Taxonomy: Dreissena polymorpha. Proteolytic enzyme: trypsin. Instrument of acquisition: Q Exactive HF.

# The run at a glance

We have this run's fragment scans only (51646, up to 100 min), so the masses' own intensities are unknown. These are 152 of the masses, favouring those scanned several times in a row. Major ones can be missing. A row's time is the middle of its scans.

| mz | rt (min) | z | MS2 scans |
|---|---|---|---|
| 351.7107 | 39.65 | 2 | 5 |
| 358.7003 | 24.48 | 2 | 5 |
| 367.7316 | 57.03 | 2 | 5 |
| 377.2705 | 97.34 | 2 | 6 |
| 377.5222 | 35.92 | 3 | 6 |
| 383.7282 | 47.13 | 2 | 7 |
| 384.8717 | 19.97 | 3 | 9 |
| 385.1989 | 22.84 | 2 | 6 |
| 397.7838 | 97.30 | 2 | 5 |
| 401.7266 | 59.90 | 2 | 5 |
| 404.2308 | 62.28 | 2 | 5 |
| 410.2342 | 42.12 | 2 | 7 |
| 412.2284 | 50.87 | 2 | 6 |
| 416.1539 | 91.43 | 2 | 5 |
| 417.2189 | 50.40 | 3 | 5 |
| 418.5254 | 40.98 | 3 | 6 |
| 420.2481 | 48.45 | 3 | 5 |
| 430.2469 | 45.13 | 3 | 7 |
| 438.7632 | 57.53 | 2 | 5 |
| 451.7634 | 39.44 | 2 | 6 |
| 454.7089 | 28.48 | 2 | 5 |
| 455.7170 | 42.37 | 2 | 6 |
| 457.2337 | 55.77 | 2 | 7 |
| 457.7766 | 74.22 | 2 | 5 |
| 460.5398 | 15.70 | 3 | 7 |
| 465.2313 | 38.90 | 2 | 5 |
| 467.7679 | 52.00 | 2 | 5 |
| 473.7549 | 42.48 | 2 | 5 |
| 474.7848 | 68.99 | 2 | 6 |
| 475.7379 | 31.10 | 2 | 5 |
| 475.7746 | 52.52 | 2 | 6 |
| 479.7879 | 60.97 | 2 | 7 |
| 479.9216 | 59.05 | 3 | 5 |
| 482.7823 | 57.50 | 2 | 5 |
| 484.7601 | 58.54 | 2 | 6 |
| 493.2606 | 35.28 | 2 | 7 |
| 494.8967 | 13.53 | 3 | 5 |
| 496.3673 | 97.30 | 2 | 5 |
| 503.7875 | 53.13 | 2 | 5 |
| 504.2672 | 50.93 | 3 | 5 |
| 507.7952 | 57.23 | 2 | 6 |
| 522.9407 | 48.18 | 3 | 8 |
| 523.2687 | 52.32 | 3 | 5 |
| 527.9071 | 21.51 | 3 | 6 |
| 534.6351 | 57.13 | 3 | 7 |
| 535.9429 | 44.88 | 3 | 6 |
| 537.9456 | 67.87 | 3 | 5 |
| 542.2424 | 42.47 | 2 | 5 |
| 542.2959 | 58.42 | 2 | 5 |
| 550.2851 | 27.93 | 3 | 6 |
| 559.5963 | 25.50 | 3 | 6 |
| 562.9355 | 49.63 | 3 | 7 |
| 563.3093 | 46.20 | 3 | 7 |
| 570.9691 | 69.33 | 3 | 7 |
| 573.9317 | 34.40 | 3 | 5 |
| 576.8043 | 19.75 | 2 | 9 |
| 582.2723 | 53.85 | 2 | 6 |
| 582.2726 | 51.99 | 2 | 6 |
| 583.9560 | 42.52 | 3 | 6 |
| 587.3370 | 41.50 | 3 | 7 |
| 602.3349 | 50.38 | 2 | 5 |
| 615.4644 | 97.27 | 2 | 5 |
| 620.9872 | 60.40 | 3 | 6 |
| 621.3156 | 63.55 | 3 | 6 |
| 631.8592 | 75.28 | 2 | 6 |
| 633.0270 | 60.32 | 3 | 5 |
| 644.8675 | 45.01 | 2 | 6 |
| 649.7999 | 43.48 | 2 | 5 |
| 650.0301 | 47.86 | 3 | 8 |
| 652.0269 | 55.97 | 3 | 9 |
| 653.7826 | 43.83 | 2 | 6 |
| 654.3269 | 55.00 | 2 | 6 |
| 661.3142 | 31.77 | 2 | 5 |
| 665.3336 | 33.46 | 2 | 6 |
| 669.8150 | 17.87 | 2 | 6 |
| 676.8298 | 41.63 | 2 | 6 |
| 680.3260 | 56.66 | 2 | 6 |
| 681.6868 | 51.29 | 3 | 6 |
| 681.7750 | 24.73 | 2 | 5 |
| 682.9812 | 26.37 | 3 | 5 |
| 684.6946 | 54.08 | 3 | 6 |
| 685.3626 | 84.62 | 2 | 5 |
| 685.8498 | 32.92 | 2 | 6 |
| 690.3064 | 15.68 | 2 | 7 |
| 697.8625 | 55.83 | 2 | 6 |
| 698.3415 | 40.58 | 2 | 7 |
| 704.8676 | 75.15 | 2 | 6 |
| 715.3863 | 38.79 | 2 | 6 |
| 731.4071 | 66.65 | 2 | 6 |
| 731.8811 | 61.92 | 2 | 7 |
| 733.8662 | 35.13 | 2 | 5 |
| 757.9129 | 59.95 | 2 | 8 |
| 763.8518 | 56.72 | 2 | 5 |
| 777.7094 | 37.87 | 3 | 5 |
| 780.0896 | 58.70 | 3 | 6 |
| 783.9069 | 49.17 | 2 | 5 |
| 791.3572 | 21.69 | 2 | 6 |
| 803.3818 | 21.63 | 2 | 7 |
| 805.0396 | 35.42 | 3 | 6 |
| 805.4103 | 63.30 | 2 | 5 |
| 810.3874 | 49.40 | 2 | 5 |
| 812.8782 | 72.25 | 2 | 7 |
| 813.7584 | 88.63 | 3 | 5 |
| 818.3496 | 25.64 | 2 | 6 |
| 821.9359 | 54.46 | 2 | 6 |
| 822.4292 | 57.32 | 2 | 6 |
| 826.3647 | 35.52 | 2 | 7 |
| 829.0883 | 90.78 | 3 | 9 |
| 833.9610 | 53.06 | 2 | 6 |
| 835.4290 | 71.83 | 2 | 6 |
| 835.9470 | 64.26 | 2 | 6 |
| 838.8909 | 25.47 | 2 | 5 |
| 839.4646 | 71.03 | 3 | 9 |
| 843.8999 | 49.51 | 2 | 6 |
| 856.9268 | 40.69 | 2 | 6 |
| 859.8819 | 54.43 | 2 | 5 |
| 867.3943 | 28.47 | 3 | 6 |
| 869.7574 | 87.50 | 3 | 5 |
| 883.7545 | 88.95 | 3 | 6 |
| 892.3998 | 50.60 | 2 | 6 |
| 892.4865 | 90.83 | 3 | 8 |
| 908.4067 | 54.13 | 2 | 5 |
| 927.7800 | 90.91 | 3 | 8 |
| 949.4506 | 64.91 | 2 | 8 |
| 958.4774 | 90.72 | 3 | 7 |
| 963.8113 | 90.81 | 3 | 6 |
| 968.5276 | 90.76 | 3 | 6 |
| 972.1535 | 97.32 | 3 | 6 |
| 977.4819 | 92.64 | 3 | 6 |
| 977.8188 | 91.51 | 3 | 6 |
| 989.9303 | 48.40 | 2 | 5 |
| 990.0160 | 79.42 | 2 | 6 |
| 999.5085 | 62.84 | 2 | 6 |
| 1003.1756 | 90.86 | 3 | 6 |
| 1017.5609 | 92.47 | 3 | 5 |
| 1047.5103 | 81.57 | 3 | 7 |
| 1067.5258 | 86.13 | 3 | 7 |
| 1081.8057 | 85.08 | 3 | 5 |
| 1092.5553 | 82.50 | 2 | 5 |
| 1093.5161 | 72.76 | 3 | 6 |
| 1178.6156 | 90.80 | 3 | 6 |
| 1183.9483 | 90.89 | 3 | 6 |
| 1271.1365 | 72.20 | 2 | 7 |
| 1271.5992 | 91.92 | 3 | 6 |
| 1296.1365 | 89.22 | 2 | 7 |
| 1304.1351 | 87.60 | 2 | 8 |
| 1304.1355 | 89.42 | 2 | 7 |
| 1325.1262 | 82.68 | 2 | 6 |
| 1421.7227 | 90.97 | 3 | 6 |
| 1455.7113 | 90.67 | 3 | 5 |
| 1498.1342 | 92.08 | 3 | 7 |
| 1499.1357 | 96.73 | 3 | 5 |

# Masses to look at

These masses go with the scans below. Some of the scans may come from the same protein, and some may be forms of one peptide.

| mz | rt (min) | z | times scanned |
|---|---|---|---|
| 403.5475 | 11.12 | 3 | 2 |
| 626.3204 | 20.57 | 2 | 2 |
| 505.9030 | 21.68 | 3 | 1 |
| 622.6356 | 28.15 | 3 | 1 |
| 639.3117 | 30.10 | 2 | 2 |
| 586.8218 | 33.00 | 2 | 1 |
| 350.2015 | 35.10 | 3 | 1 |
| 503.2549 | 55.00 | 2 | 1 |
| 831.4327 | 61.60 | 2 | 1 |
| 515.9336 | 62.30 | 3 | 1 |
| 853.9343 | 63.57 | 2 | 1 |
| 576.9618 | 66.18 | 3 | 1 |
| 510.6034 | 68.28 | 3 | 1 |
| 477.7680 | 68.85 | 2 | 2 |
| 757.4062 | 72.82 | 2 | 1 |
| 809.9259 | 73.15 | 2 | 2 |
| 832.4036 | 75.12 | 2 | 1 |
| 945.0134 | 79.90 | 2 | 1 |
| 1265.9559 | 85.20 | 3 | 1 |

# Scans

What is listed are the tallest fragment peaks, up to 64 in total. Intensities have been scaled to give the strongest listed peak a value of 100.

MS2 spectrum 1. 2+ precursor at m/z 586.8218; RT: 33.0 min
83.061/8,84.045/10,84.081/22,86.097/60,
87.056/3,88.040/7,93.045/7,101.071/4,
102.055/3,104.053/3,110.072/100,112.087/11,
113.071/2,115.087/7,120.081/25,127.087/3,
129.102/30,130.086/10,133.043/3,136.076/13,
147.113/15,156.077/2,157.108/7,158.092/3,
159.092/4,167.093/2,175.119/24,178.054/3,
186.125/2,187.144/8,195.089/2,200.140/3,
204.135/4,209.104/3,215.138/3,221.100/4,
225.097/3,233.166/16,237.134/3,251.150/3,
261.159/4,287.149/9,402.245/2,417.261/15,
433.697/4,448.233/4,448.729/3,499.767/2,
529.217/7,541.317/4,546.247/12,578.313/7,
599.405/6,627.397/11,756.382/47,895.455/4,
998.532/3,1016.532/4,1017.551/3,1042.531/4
Candidate sequences:
1. IFRPLPC(cam)NR - 0.80
Peak annotations: 86.097 imm. L/I, 87.056 imm. N, 112.087 imm. R-NH3, 120.081 imm. F, 133.043 imm. C(cam), 157.108 y1-H2O, 158.092 y1-NH3, 175.119 y1, 233.166 a2, 261.159 b2, 417.261 b3, 448.233 y7-NH3 2+, 499.767 b8 2+, 529.217 y4-NH3, 546.247 y4, 578.313 prec-NH3 2+, 599.405 a5, 627.397 b5, 756.382 y6, 895.455 y7-NH3, 998.532 b8, 1042.531 y8-NH3

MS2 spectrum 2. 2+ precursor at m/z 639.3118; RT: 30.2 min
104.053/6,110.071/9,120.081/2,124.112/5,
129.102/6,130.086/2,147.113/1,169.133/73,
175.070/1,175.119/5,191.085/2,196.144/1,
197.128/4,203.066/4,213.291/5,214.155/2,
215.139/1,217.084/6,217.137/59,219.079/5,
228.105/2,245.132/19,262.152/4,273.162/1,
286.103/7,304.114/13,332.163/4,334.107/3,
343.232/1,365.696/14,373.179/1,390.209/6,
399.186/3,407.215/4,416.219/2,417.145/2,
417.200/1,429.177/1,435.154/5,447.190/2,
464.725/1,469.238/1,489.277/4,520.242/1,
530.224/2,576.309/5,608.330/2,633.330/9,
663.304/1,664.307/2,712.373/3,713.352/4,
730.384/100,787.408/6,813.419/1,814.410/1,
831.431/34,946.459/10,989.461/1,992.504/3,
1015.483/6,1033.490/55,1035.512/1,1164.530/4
Candidate sequences:
1. LMSDTPGSVQSR - 0.99
Peak annotations: 104.053 imm. M, 175.070 int. SD-CO, 175.119 y1, 191.085 int. MS-CO, 203.066 int. SD, 217.137 a2, 219.079 int. MS, 245.132 b2, 262.152 y2, 286.103 int. SDT-H2O, 304.114 int. SDT, 332.163 b3, 334.107 int. MSD, 365.696 y7 2+, 373.179 y3-NH3, 390.209 y3, 407.215 y8-H2O 2+, 416.219 y8 2+, 429.177 b4-H2O, 435.154 int. MSDT, 447.190 b4, 464.725 y9-H2O 2+, 469.238 int. PGSVQ, 489.277 y4, 530.224 b5-H2O, 576.309 y5, 633.330 y6, 712.373 y7-H2O, 713.352 y7-NH3, 730.384 y7, 813.419 y8-H2O, 814.410 y8-NH3, 831.431 y8, 946.459 y9, 1015.483 y10-H2O, 1033.490 y10, 1164.530 y11

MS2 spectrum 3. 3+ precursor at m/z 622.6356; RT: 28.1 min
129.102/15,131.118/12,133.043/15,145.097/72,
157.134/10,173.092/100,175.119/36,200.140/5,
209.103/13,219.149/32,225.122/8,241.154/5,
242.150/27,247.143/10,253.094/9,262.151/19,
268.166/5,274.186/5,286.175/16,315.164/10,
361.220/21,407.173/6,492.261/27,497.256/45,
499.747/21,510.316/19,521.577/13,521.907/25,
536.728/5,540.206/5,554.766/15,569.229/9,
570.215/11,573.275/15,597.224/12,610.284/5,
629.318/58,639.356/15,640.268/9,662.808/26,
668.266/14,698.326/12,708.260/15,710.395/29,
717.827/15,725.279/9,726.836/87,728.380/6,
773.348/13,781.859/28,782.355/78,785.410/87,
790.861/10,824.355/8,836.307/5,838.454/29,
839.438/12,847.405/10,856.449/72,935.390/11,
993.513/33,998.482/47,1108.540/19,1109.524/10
Candidate sequences:
1. TAIQGASEDHAGVHMVSR - 0.99
Peak annotations: 145.097 a2, 173.092 b2, 175.119 y1, 209.103 int. HA, 242.150 int. IQ, 253.094 int. DH, 262.151 y2, 268.166 b3-H2O, 286.175 b3, 315.164 y5 2+, 361.220 y3, 492.261 y4, 497.256 y9 2+, 554.766 y10 2+, 610.284 b13-H2O 2+, 629.318 b7, 662.808 y12 2+, 698.326 y13 2+, 717.827 y14-H2O 2+, 726.836 y14 2+, 728.380 y6, 781.859 y15-H2O 2+, 782.355 y15-NH3 2+, 785.410 y7, 790.861 y15 2+, 847.405 y16 2+, 856.449 y8, 993.513 y9, 1108.540 y10
Likely interfering peptide: VFC(cam)QAEHVVR (2+), giving 247.143 b2, 274.186 y2, 407.173 b3, 510.316 y4, 639.356 y5, 710.395 y6, 838.454 y7, 998.482 y8

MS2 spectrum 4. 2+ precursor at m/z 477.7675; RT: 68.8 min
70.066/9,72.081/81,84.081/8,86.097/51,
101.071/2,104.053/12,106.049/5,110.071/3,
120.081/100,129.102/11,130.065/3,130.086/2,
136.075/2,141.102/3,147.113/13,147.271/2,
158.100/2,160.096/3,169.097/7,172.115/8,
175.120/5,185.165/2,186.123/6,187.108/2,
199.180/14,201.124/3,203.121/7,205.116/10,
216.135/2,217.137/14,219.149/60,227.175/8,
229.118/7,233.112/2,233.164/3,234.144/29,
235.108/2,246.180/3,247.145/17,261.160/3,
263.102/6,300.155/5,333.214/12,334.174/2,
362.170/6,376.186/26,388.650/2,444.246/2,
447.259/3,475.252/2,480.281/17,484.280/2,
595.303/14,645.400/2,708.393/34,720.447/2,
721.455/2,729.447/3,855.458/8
Candidate sequences:
1. VFLDFVSK - 0.99
Peak annotations: 72.081 imm. V, 84.081 imm. K-NH3, 86.097 imm. L/I, 120.081 imm. F, 129.102 y1-H2O, 130.086 y1-NH3, 147.113 y1, 169.097 int. VS-H2O, 187.108 int. VS, 201.124 int. LD-CO, 216.135 y2-H2O, 219.149 a2, 229.118 int. LD, 233.164 int. FL-CO, 234.144 y2, 235.108 int. DF-CO, 247.145 b2, 261.160 int. FL, 263.102 int. DF, 333.214 y3, 334.174 int. FVS, 362.170 int. DFV, 376.186 int. FLD, 447.259 a4, 475.252 b4, 480.281 y4, 595.303 y5, 708.393 y6, 855.458 y7

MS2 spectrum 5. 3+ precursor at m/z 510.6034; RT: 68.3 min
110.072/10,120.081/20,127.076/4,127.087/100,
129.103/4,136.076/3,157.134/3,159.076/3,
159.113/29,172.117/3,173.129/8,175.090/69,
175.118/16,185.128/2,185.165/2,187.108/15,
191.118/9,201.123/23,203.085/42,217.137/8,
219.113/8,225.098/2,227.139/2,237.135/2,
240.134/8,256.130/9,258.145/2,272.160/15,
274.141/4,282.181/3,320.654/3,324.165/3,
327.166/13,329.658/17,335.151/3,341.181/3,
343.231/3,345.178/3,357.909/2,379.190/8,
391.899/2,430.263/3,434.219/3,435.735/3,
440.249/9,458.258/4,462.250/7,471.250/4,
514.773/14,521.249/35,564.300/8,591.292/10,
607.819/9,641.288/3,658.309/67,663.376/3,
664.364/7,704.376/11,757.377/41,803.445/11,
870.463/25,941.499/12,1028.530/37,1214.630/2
Candidate sequences:
1. AMLSVSALVHSVC(cam)R - 0.99
Peak annotations: 110.072 imm. H, 157.134 int. AL-CO, 159.076 int. SA, 159.113 int. SV-CO, 173.129 int. LS-CO, 175.090 a2, 175.118 y1, 185.128 int. AL, 187.108 int. SV, 201.123 int. LS, 203.085 b2, 225.098 int. HS, 237.135 int. VH, 240.134 int. VSA-H2O, 256.130 int. SVS-H2O, 258.145 int. VSA, 272.160 int. SAL, 274.141 int. SVS, 320.654 y5-H2O 2+, 324.165 int. VHS, 329.658 y5 2+, 335.151 y2, 345.178 int. SVSA, 379.190 y6 2+, 434.219 y3, 435.735 y7 2+, 462.250 y8-H2O 2+, 471.250 y8 2+, 514.773 y9 2+, 521.249 y4, 564.300 y10 2+, 607.819 y11 2+, 641.288 y5-NH3, 658.309 y5, 664.364 y12 2+, 757.377 y6, 870.463 y7, 941.499 y8, 1028.530 y9, 1214.630 y11

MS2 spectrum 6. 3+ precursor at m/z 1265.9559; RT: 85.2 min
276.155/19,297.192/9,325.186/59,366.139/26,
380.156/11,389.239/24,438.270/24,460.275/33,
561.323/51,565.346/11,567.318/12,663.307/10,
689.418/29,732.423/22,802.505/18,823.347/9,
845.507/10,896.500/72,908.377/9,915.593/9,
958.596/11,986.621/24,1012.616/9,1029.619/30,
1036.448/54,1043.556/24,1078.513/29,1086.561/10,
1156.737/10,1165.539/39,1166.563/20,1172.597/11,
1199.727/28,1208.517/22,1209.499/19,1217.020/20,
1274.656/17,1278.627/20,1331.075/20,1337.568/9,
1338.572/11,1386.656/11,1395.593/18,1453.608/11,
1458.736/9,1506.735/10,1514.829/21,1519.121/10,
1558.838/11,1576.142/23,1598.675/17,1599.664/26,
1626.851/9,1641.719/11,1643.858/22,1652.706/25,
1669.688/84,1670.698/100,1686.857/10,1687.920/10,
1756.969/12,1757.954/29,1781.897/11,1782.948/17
Candidate sequences: unknown

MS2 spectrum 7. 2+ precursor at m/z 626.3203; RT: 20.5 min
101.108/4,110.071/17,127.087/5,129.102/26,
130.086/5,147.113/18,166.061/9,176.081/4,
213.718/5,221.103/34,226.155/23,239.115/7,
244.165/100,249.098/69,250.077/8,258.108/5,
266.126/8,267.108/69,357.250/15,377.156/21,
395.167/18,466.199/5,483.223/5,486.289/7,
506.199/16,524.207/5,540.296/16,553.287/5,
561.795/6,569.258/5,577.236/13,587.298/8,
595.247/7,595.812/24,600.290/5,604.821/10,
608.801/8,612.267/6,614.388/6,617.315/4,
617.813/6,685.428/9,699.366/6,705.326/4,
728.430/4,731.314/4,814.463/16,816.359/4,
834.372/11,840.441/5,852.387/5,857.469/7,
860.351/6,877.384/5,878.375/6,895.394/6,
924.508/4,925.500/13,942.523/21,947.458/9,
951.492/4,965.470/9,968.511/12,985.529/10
Candidate sequences:
1. (carb)-FLC(cam)SSKEIPK - 0.85
Peak annotations: 101.108 imm. K, 129.102 y1-H2O, 130.086 y1-NH3, 147.113 y1, 226.155 y2-H2O, 244.165 y2, 357.250 y3, 486.289 y4, 614.388 y5, 617.315 prec-H2O 2+, 617.813 prec-NH3 2+, 877.384 b7-H2O, 878.375 b7-NH3, 895.394 b7

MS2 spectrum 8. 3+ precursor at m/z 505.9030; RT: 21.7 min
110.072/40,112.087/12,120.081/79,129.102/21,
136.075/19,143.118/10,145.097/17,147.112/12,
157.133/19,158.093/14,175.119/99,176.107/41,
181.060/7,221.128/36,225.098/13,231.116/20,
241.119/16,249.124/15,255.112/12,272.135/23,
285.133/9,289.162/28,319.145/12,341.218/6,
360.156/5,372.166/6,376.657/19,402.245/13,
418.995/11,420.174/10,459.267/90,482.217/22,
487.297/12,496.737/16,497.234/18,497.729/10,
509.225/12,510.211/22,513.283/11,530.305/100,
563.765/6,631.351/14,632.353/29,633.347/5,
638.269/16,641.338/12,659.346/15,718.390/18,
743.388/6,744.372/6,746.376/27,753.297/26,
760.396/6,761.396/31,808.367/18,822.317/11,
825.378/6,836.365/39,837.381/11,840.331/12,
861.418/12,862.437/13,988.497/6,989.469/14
Candidate sequences:
1. QNFHQDSEAGINR - 0.99
Peak annotations: 110.072 imm. H, 112.087 imm. R-NH3, 120.081 imm. F, 158.093 y1-NH3, 175.119 y1, 225.098 b2-H2O, 272.135 y2-NH3, 285.133 int. FH, 289.162 y2, 319.145 b5-H2O 2+, 372.166 b3-H2O, 376.657 b6-H2O 2+, 402.245 y3, 420.174 b7-H2O 2+, 459.267 y4, 509.225 b4-H2O, 510.211 b4-NH3, 513.283 y5-NH3, 530.305 y5, 563.765 y10 2+, 638.269 b5-NH3, 641.338 y6-H2O, 659.346 y6, 746.376 y7, 753.297 b6-NH3, 840.331 b7-NH3, 989.469 y9

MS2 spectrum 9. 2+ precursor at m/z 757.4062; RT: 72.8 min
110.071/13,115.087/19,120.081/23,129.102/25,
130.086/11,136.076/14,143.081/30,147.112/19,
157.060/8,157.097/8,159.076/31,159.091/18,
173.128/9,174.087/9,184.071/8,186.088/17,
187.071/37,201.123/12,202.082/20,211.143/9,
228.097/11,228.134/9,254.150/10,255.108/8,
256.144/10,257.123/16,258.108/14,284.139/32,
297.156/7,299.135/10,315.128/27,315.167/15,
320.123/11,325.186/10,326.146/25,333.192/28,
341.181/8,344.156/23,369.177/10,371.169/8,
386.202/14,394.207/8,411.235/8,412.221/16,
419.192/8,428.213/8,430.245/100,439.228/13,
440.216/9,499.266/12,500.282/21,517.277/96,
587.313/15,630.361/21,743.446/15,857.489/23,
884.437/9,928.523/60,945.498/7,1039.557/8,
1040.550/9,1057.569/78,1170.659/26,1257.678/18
Candidate sequences:
1. AANSLEANLISPWK - 0.99
Peak annotations: 115.087 a2, 129.102 y1-H2O, 130.086 y1-NH3, 143.081 b2, 147.112 y1, 159.091 imm. W, 173.128 int. SL-CO, 174.087 int. NS-CO, 184.071 int. NS-H2O, 186.088 int. AN, 201.123 int. SL, 202.082 int. NS, 228.134 int. NL, 256.144 int. PW-CO, 257.123 b3, 284.139 int. PW, 297.156 int. NSL-H2O, 315.128 int. EAN, 315.167 int. NSL, 326.146 b4-H2O, 333.192 y2, 344.156 b4, 371.169 int. SPW, 386.202 int. ANSL, 428.213 int. LEAN, 430.245 y3, 439.228 b5-H2O, 440.216 b5-NH3, 499.266 y4-H2O, 517.277 y4, 630.361 y5, 743.446 y6, 857.489 y7, 928.523 y8, 1039.557 y9-H2O, 1040.550 y9-NH3, 1057.569 y9, 1170.659 y10, 1257.678 y11

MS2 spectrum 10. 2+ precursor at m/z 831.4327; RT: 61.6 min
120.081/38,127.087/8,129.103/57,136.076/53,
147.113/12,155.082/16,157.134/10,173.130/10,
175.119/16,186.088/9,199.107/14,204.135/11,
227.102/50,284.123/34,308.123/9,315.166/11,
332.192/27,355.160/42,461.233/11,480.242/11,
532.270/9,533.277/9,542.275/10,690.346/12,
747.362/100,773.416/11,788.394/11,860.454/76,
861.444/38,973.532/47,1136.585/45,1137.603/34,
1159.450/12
Candidate sequences:
1. LGPEQYILGGTAEQGK as its M+1 isotope - 0.99
Peak annotations: 127.087 int. GP-CO, 129.103 y1-H2O, 136.076 imm. Y, 147.113 y1, 155.082 int. GP, 186.088 int. QG, 199.107 int. PE-CO, 204.135 y2, 227.102 int. PE, 284.123 int. GPE, 315.166 y3-NH3, 332.192 y3, 355.160 int. PEQ, 461.233 y4, 532.270 y5, 533.277 y5 isotope, 690.346 y7, 747.362 y8, 860.454 y9, 973.532 y10, 1136.585 y11

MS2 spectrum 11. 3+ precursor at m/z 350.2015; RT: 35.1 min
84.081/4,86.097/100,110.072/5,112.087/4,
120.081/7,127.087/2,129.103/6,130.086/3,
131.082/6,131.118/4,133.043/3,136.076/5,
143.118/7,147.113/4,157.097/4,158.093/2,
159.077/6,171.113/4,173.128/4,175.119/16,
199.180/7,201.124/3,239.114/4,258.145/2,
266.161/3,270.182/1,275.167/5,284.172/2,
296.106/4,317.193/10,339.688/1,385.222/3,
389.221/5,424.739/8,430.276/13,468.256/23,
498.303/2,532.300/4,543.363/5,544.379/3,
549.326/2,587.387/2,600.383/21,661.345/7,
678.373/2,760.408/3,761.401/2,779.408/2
Candidate sequences:
1. ISAVEAFRR - 0.99
Peak annotations: 86.097 imm. L/I, 112.087 imm. R-NH3, 120.081 imm. F, 131.082 int. SA-CO, 143.118 int. AV-CO, 158.093 y1-NH3, 159.077 int. SA, 171.113 int. AV, 173.128 a2, 175.119 y1, 201.124 b2, 258.145 int. SAV, 275.167 y4 2+, 339.688 y5 2+, 389.221 y6 2+, 424.739 y7 2+, 468.256 y8 2+, 532.300 y4-NH3, 549.326 y4, 661.345 y5-NH3, 678.373 y5, 760.408 y6-NH3

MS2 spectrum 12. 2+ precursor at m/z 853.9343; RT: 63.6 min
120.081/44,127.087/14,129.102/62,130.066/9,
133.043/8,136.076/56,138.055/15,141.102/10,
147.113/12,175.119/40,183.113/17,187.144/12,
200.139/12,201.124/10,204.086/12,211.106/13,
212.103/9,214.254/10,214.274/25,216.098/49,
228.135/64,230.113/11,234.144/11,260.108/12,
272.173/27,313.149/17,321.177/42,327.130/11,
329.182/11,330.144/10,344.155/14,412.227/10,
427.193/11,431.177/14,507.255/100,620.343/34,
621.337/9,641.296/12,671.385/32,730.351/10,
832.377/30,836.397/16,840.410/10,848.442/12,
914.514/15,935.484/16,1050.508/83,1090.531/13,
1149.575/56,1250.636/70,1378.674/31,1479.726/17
Candidate sequences:
1. INTGATVDSDIIWSSK - 0.99
Peak annotations: 129.102 y1-H2O, 147.113 y1, 183.113 int. TV-H2O, 200.139 a2, 201.124 int. TV, 211.106 b2-NH3, 212.103 int. TGA-H2O, 216.098 int. NT, 228.135 b2, 230.113 int. TGA, 234.144 y2, 321.177 y3, 329.182 b3, 344.155 int. NTGA, 431.177 int. DSDI, 507.255 y4, 620.343 y5, 848.442 y7, 935.484 y8, 1050.508 y9, 1149.575 y10, 1250.636 y11, 1378.674 y13, 1479.726 y14

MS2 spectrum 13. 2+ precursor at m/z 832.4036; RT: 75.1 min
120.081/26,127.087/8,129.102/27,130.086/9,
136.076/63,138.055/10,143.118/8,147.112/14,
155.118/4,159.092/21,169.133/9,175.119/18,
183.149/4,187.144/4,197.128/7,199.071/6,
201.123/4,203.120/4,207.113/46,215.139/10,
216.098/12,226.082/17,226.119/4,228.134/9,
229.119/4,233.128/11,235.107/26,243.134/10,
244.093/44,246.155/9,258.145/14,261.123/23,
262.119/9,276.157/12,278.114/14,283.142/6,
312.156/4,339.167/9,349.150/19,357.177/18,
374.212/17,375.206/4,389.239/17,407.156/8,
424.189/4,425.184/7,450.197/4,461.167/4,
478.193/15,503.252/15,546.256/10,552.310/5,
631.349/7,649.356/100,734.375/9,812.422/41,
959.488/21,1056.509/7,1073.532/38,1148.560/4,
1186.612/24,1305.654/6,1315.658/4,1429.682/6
Candidate sequences:
1. AYNELNFYPYLEK - 0.75
Peak annotations: 120.081 imm. F, 129.102 y1-H2O, 130.086 y1-NH3, 136.076 imm. Y, 147.112 y1, 207.113 a2, 215.139 int. EL-CO, 216.098 int. NE-CO, 226.082 int. NE-H2O, 228.134 int. LN, 233.128 int. YP-CO, 235.107 b2, 243.134 int. EL, 244.093 int. NE, 258.145 y2-H2O, 261.123 int. YP, 262.119 int. NF, 276.157 y2, 278.114 int. YN, 339.167 int. NEL-H2O, 349.150 b3, 357.177 int. NEL, 375.206 int. LNF, 389.239 y3, 407.156 int. YNE, 424.189 int. YPY, 425.184 int. NFY, 450.197 a4, 461.167 b4-NH3, 478.193 b4, 503.252 int. PYLE, 552.310 y4, 631.349 y5-H2O, 649.356 y5, 812.422 y6, 959.488 y7, 1056.509 y8-NH3, 1073.532 y8, 1186.612 y9, 1315.658 y10, 1429.682 y11

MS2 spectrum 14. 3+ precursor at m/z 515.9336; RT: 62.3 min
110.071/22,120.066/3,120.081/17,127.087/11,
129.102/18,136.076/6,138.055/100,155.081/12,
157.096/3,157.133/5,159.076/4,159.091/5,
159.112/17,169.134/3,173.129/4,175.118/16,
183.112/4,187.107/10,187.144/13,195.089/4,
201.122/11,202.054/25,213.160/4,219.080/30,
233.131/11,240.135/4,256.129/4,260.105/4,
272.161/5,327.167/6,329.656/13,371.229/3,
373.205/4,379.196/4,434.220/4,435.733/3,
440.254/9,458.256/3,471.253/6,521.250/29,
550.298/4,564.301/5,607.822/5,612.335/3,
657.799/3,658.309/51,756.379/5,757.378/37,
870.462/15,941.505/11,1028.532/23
Against scan 5, this peptide measures about 15.99 Da heavier. The peaks in common include that scan's y6 2+, y7, y7 2+, y8, y8 2+, y9, y10 2+ and y11 2+. Shifted by that mass: scan 5's b2 to 219.080.
Candidate sequences:
1. AM(ox)LSVSALVHSVC(cam)R - 0.99
Peak annotations: 110.071 imm. H, 155.081 b2-CH4SO, 159.076 int. SA, 159.112 int. SV-CO, 173.129 int. LS-CO, 175.118 y1, 183.112 int. LS-H2O, 187.107 int. SV, 201.122 int. LS, 213.160 int. LV, 219.080 b2, 260.105 int. VC(cam), 272.161 int. SAL, 329.656 y5 2+, 371.229 int. VSAL, 379.196 y6 2+, 434.220 y3, 435.733 y7 2+, 471.253 y8 2+, 521.250 y4, 564.301 y10 2+, 607.822 y11 2+, 612.335 b7-CH4SO, 658.309 y5, 757.378 y6, 870.462 y7, 941.505 y8, 1028.532 y9

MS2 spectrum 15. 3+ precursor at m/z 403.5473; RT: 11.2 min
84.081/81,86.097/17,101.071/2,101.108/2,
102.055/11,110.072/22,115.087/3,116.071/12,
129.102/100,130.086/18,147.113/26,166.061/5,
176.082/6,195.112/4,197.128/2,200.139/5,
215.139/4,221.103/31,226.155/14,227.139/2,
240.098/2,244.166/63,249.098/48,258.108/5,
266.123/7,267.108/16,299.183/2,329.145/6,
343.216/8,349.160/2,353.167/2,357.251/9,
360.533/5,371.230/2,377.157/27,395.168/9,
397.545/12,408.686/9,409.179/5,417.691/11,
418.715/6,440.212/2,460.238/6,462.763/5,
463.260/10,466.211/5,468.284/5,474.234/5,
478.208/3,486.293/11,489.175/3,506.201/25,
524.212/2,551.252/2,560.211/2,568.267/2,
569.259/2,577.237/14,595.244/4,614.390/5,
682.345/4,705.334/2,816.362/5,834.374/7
Against scan 7, this peptide measures about 43.01 Da lighter. Shared peaks include that scan's y1, y2, y3, y4 and y5.
Candidate sequences:
1. FLC(cam)SSKEIPK - 0.90
Peak annotations: 84.081 imm. K-NH3, 86.097 imm. L/I, 101.108 imm. K, 102.055 imm. E, 129.102 y1-H2O, 130.086 y1-NH3, 147.113 y1, 226.155 y2-H2O, 227.139 y2-NH3, 244.166 y2, 299.183 y5-NH3 2+, 353.167 b6-H2O 2+, 357.251 y3, 371.230 int. KEI, 397.545 prec-H2O 3+, 417.691 b7-H2O 2+, 468.284 y4-H2O, 474.234 b8-H2O 2+, 486.293 y4, 577.237 b5-H2O, 614.390 y5, 705.334 b6-H2O, 834.374 b7-H2O

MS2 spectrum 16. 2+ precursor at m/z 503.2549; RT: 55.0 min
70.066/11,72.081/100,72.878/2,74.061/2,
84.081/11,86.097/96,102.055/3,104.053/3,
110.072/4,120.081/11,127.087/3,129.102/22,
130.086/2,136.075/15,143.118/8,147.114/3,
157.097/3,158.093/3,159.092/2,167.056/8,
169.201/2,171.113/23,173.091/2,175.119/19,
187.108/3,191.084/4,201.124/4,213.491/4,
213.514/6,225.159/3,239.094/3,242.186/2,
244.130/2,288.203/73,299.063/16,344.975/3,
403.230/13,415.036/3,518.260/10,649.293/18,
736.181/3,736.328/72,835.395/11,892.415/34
Candidate sequences:
1. LGVSMDDLR - 0.99
Peak annotations: 72.081 imm. V, 86.097 imm. L/I, 104.053 imm. M, 129.102 int. GV-CO, 143.118 a2, 157.097 int. GV, 158.093 y1-NH3, 171.113 b2, 175.119 y1, 187.108 int. VS, 242.186 a3, 244.130 int. GVS, 288.203 y2, 403.230 y3, 518.260 y4, 649.293 y5, 736.328 y6, 835.395 y7, 892.415 y8

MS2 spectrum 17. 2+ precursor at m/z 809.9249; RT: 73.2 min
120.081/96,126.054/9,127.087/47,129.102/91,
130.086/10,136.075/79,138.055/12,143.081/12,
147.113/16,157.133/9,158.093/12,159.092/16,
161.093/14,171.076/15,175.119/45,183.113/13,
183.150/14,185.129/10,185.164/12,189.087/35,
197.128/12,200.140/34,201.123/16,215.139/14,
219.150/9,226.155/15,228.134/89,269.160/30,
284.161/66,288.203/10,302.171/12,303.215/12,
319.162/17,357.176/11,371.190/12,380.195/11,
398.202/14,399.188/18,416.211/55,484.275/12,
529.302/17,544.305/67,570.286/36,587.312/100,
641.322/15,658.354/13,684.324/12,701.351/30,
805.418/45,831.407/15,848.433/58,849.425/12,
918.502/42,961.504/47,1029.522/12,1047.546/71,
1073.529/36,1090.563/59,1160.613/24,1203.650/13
Candidate sequences: none found

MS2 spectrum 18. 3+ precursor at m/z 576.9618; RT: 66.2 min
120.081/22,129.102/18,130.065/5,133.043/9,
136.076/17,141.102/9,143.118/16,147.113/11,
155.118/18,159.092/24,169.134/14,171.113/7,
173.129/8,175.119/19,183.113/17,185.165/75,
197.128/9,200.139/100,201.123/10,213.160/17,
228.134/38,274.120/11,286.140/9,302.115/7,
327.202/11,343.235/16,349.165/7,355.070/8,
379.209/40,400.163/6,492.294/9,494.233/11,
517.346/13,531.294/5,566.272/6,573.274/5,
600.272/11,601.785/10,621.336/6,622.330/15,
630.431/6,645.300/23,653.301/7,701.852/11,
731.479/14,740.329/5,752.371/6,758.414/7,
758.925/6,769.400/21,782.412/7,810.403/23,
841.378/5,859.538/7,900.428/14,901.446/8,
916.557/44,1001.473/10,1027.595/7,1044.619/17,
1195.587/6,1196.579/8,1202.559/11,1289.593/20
Candidate sequences:
1. NIVLSGGSTMFKDFGR - 0.99
Peak annotations: 120.081 imm. F, 173.129 int. LS-CO, 175.119 y1, 183.113 int. LS-H2O, 185.165 int. IV-CO, 200.139 a2, 201.123 int. LS, 213.160 int. IV, 228.134 b2, 327.202 b3, 379.209 y3, 494.233 y4, 573.274 y10 2+, 601.785 y11 2+, 622.330 y5, 645.300 y12 2+, 752.371 y6-NH3, 769.400 y6, 1202.559 y11, 1289.593 y12

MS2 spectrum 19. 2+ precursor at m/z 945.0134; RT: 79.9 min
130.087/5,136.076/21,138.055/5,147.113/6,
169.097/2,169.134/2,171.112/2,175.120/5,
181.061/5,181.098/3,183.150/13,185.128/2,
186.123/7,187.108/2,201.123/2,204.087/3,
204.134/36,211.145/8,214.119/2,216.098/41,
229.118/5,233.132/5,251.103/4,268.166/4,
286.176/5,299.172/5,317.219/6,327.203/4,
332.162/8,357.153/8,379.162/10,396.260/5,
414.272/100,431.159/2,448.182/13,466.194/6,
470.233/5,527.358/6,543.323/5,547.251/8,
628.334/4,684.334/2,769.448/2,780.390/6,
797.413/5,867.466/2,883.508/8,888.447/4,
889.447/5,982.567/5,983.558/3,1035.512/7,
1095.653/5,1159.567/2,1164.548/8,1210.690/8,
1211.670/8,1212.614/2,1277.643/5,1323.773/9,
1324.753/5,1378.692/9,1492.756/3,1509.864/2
Candidate sequences:
1. ALNVLTLEFESEPASLR - 0.80
Peak annotations: 175.120 y1, 185.128 b2, 299.172 b3, 543.323 y5, 888.447 y8, 889.447 y8 isotope, 983.558 b9-H2O, 1035.512 y9, 1164.548 y10, 1277.643 y11, 1378.692 y12

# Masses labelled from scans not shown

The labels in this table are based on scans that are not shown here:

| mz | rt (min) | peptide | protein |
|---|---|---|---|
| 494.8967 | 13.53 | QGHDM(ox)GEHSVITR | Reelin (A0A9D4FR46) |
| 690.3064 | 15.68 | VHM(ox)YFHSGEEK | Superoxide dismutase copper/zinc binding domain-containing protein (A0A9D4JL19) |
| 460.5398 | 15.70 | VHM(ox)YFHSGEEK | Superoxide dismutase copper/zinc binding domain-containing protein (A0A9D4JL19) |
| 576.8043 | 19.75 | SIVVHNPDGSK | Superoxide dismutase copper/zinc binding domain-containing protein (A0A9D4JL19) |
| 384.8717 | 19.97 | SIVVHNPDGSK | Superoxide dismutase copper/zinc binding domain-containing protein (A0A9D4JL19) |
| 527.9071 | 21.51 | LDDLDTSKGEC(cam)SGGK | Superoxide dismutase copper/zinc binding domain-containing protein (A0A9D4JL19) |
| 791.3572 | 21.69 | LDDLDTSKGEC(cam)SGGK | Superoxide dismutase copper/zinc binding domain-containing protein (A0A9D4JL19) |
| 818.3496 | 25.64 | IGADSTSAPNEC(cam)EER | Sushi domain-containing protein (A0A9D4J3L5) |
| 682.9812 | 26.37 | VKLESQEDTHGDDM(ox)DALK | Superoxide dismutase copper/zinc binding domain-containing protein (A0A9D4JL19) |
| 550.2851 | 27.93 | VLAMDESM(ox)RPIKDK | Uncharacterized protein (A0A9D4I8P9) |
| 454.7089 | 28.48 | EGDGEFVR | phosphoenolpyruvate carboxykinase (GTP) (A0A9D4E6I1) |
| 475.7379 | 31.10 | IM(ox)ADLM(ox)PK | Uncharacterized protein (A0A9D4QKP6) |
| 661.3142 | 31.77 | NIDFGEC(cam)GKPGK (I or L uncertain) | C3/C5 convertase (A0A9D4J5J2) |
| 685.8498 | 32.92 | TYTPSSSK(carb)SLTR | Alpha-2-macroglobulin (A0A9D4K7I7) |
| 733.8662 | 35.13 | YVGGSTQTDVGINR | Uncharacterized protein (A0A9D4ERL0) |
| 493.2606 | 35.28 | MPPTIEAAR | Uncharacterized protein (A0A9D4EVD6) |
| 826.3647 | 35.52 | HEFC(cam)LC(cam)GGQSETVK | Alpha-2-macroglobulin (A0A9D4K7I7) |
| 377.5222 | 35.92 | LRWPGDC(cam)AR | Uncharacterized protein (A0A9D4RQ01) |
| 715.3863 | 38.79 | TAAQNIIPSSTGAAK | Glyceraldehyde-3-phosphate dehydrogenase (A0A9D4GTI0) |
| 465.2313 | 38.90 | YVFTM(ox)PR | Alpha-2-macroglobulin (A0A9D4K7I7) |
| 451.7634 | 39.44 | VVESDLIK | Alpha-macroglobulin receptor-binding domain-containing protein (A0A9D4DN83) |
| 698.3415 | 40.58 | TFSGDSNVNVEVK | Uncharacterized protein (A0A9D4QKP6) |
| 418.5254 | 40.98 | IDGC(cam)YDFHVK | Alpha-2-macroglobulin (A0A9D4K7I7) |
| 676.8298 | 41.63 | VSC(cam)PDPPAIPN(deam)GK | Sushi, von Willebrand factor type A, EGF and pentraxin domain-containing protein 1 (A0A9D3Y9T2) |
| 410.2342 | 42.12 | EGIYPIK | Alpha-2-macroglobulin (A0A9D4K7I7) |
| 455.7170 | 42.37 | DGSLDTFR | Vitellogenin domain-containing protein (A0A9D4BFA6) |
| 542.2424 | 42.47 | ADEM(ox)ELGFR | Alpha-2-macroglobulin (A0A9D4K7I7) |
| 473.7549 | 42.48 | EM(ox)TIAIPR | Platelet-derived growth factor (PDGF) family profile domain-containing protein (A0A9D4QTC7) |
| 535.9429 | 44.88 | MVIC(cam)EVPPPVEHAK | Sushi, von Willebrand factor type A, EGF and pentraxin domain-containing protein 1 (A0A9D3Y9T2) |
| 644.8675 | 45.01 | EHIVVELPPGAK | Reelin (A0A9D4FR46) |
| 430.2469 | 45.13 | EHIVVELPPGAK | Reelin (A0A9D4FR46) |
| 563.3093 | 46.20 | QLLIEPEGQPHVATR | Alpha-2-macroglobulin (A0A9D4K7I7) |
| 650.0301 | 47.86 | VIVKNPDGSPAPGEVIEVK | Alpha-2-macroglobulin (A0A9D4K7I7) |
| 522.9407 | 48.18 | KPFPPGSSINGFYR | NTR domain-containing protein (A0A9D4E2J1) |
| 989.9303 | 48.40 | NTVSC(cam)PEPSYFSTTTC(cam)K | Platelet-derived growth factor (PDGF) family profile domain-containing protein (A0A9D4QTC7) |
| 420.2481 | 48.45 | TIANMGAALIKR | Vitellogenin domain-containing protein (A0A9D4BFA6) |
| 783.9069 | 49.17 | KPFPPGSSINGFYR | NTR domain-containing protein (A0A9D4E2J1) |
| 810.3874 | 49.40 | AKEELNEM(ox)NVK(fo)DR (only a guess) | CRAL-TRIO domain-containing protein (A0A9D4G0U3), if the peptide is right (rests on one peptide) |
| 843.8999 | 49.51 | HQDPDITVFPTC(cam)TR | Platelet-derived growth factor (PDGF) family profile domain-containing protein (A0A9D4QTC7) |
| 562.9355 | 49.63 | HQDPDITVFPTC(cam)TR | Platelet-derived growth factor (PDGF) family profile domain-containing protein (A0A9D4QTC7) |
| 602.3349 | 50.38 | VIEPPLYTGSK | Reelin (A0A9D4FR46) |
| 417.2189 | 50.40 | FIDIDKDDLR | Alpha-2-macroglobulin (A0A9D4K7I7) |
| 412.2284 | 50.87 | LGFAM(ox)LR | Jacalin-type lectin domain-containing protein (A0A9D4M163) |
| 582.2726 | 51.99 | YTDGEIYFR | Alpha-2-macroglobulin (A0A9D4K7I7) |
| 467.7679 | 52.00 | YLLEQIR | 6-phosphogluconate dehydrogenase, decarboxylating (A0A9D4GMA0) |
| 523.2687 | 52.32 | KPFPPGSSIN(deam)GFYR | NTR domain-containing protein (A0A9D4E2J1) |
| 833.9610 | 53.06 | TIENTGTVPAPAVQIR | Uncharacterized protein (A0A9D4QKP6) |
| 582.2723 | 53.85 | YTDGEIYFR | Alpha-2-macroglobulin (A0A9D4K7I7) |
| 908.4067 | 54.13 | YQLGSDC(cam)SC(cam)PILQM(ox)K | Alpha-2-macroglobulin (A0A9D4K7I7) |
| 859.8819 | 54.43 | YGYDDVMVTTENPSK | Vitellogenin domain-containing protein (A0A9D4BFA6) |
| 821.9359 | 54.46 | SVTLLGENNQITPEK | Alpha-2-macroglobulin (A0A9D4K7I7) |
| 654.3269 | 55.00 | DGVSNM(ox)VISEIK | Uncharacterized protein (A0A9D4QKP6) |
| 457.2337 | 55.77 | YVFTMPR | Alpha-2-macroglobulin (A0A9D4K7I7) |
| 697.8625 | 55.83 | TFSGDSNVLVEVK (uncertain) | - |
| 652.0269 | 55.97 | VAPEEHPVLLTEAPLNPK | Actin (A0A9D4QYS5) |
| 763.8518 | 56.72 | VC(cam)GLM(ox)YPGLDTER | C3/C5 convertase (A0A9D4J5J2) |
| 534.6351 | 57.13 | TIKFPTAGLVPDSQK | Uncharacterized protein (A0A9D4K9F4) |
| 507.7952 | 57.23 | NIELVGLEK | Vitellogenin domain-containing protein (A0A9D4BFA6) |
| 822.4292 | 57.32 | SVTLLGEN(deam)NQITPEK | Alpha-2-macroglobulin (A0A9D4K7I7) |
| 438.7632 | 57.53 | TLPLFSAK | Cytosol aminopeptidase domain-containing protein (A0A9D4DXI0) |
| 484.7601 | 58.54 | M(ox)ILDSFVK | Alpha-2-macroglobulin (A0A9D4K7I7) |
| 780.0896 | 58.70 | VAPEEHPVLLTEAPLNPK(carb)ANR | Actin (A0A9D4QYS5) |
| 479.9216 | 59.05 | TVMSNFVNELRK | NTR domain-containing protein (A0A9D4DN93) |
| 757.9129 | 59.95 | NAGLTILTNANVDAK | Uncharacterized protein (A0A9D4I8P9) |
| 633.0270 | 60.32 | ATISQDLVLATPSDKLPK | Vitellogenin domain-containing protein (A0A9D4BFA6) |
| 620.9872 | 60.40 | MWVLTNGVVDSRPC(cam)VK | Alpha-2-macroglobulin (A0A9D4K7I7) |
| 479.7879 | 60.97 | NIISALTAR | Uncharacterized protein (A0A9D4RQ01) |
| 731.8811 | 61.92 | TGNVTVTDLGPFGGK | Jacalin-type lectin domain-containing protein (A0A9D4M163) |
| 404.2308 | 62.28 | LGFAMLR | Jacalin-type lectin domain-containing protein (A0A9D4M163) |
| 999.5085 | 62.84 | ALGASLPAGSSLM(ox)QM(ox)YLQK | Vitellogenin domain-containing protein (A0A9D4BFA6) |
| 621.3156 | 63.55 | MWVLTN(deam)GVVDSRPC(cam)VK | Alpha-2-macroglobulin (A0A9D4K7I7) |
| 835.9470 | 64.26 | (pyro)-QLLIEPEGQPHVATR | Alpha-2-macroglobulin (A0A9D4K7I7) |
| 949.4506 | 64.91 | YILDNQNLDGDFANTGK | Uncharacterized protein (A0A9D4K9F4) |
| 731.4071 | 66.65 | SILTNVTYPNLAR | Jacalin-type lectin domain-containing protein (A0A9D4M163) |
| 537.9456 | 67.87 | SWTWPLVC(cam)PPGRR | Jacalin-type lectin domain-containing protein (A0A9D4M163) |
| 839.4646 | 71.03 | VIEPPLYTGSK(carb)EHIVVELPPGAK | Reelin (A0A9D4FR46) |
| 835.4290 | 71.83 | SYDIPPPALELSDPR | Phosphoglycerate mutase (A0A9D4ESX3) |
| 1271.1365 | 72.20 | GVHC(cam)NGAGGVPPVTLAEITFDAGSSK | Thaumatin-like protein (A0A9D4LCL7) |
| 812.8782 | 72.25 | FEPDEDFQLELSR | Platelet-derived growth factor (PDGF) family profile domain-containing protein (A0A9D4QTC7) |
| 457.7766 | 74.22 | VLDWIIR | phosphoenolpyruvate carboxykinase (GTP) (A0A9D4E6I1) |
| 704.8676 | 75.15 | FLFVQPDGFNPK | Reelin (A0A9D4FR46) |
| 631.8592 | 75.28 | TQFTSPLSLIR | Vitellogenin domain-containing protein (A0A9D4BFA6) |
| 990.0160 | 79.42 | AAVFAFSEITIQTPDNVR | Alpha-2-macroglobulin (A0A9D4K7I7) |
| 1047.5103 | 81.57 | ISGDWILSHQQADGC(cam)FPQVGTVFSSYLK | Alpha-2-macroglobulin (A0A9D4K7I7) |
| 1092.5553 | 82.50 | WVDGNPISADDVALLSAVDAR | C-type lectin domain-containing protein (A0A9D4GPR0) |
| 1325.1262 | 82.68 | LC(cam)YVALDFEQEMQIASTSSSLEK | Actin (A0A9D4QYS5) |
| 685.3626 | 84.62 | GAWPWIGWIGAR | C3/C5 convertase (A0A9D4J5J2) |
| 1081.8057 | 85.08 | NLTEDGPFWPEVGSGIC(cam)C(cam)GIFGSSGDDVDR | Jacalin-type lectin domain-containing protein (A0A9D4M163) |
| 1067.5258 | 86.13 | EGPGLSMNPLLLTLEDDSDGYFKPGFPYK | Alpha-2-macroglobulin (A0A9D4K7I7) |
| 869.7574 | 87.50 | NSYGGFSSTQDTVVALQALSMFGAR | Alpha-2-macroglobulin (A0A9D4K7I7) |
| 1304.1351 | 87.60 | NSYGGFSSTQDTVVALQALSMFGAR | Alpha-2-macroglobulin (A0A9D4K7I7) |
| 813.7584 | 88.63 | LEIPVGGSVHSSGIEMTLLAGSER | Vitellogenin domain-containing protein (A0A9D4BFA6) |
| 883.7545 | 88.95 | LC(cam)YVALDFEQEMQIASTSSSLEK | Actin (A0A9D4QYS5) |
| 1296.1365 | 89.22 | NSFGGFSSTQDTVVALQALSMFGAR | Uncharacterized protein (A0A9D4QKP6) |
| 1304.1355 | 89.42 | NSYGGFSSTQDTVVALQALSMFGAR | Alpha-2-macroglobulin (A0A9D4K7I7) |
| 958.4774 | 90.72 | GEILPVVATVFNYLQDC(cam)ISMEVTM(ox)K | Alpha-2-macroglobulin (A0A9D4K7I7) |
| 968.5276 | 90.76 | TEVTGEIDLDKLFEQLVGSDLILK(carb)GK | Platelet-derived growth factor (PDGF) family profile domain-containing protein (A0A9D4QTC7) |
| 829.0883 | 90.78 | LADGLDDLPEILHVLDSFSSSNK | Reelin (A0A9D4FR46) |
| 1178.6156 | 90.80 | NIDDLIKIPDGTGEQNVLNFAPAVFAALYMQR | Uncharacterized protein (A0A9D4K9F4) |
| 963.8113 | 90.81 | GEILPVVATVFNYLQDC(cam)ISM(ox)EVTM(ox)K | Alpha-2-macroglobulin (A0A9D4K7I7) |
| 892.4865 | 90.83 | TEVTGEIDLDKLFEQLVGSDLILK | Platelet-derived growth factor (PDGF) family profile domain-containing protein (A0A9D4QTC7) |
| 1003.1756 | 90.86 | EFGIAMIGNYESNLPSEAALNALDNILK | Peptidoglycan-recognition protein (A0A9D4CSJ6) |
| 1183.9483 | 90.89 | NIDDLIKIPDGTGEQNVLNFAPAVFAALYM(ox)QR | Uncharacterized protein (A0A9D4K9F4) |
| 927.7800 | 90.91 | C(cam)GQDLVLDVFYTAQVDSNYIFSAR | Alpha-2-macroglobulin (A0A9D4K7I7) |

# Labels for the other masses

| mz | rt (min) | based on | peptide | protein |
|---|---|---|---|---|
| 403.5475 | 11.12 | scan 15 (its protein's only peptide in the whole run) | FLC(cam)SSKEIPK | J domain-containing protein (A0A9D4JPU2) (rests on one peptide) |
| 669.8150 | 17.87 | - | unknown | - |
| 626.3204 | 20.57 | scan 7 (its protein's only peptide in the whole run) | (carb)-FLC(cam)SSKEIPK | J domain-containing protein (A0A9D4JPU2) (rests on one peptide) |
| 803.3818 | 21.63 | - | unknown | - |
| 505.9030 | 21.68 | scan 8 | QNFHQDSEAGINR | Ferritin (A0A9D4RTK9) |
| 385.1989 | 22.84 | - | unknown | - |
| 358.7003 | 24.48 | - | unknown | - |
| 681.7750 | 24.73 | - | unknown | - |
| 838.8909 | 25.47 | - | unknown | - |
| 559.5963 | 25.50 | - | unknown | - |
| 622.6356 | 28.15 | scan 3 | TAIQGASEDHAGVHMVSR | Vitellogenin domain-containing protein (A0A9D3YGL5) |
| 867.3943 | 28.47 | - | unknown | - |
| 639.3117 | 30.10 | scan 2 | LMSDTPGSVQSR | Uncharacterized protein (A0A9D4HAV9) |
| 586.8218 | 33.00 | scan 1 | IFRPLPC(cam)NR (uncertain) | Cystatin domain-containing protein (A0A9D4CHD3), if the peptide is right |
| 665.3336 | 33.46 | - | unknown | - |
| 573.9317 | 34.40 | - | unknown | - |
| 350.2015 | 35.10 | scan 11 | ISAVEAFRR | Vitellogenin domain-containing protein (A0A9D3YGL5) |
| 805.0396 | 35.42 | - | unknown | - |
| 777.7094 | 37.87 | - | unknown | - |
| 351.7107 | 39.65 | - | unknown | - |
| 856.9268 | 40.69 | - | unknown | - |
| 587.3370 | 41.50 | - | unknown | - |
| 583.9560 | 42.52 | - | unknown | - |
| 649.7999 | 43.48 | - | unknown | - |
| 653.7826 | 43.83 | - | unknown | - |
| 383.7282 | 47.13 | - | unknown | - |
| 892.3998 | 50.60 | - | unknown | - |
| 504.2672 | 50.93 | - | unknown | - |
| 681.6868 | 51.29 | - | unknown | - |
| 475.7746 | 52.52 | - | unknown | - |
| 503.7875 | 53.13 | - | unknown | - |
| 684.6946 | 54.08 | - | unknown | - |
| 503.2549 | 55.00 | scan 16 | LGVSMDDLR | Vitellogenin domain-containing protein (A0A9D3YGL5) |
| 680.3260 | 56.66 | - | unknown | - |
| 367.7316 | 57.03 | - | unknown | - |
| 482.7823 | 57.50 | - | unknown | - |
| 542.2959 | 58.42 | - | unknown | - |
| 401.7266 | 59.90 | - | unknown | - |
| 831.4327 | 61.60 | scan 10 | LGPEQYILGGTAEQGK as its M+1 isotope | Vitellogenin domain-containing protein (A0A9D3YGL5) |
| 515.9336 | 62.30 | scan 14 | AM(ox)LSVSALVHSVC(cam)R | Vitellogenin domain-containing protein (A0A9D3YGL5) |
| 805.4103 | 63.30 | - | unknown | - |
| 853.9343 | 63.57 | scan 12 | INTGATVDSDIIWSSK | Vitellogenin domain-containing protein (A0A9D3YGL5) |
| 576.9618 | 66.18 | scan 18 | NIVLSGGSTMFKDFGR | Actin-related protein 3 (A0A9D4C722) |
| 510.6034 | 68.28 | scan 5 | AMLSVSALVHSVC(cam)R | Vitellogenin domain-containing protein (A0A9D3YGL5) |
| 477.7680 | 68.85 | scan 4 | VFLDFVSK | Vitellogenin domain-containing protein (A0A9D3YGL5) |
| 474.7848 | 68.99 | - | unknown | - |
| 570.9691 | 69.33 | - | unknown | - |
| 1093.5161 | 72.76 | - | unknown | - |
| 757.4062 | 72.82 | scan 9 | AANSLEANLISPWK | Uncharacterized protein (A0A9D4HAV9) |
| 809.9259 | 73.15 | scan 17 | unknown | - |
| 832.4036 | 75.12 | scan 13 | AYNELNFYPYLEK (uncertain) | - |
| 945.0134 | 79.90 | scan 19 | ALNVLTLEFESEPASLR (uncertain) | Vitellogenin domain-containing protein (A0A9D3YGL5), if the peptide is right |
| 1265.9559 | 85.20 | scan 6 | unknown | - |
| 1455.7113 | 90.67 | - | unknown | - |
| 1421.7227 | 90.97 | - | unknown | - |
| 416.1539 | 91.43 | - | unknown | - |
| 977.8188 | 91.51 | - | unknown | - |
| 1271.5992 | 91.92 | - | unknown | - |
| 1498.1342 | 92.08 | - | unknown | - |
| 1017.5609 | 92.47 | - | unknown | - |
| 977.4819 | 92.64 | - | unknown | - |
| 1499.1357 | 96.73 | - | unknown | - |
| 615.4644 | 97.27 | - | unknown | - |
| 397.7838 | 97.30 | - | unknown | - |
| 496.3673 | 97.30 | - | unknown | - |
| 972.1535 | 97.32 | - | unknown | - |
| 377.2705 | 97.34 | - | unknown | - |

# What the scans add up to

- Scans 2 and 9: 2 peptides of Uncharacterized protein (DPMN_105043, A0A9D4HAV9). These scans cover residues 16-27 and 38-51 of its 71 residues.
- Scans 3, 4, 5, 10, 11, 12, 14 and 16: 7 peptides of Vitellogenin domain-containing protein (DPMN_085284, A0A9D3YGL5). These scans cover residues 57-82, 436-449, 519-527, 637-652, 729-737 and 1490-1505 of its 1638 residues. Scan 19 may belong here too.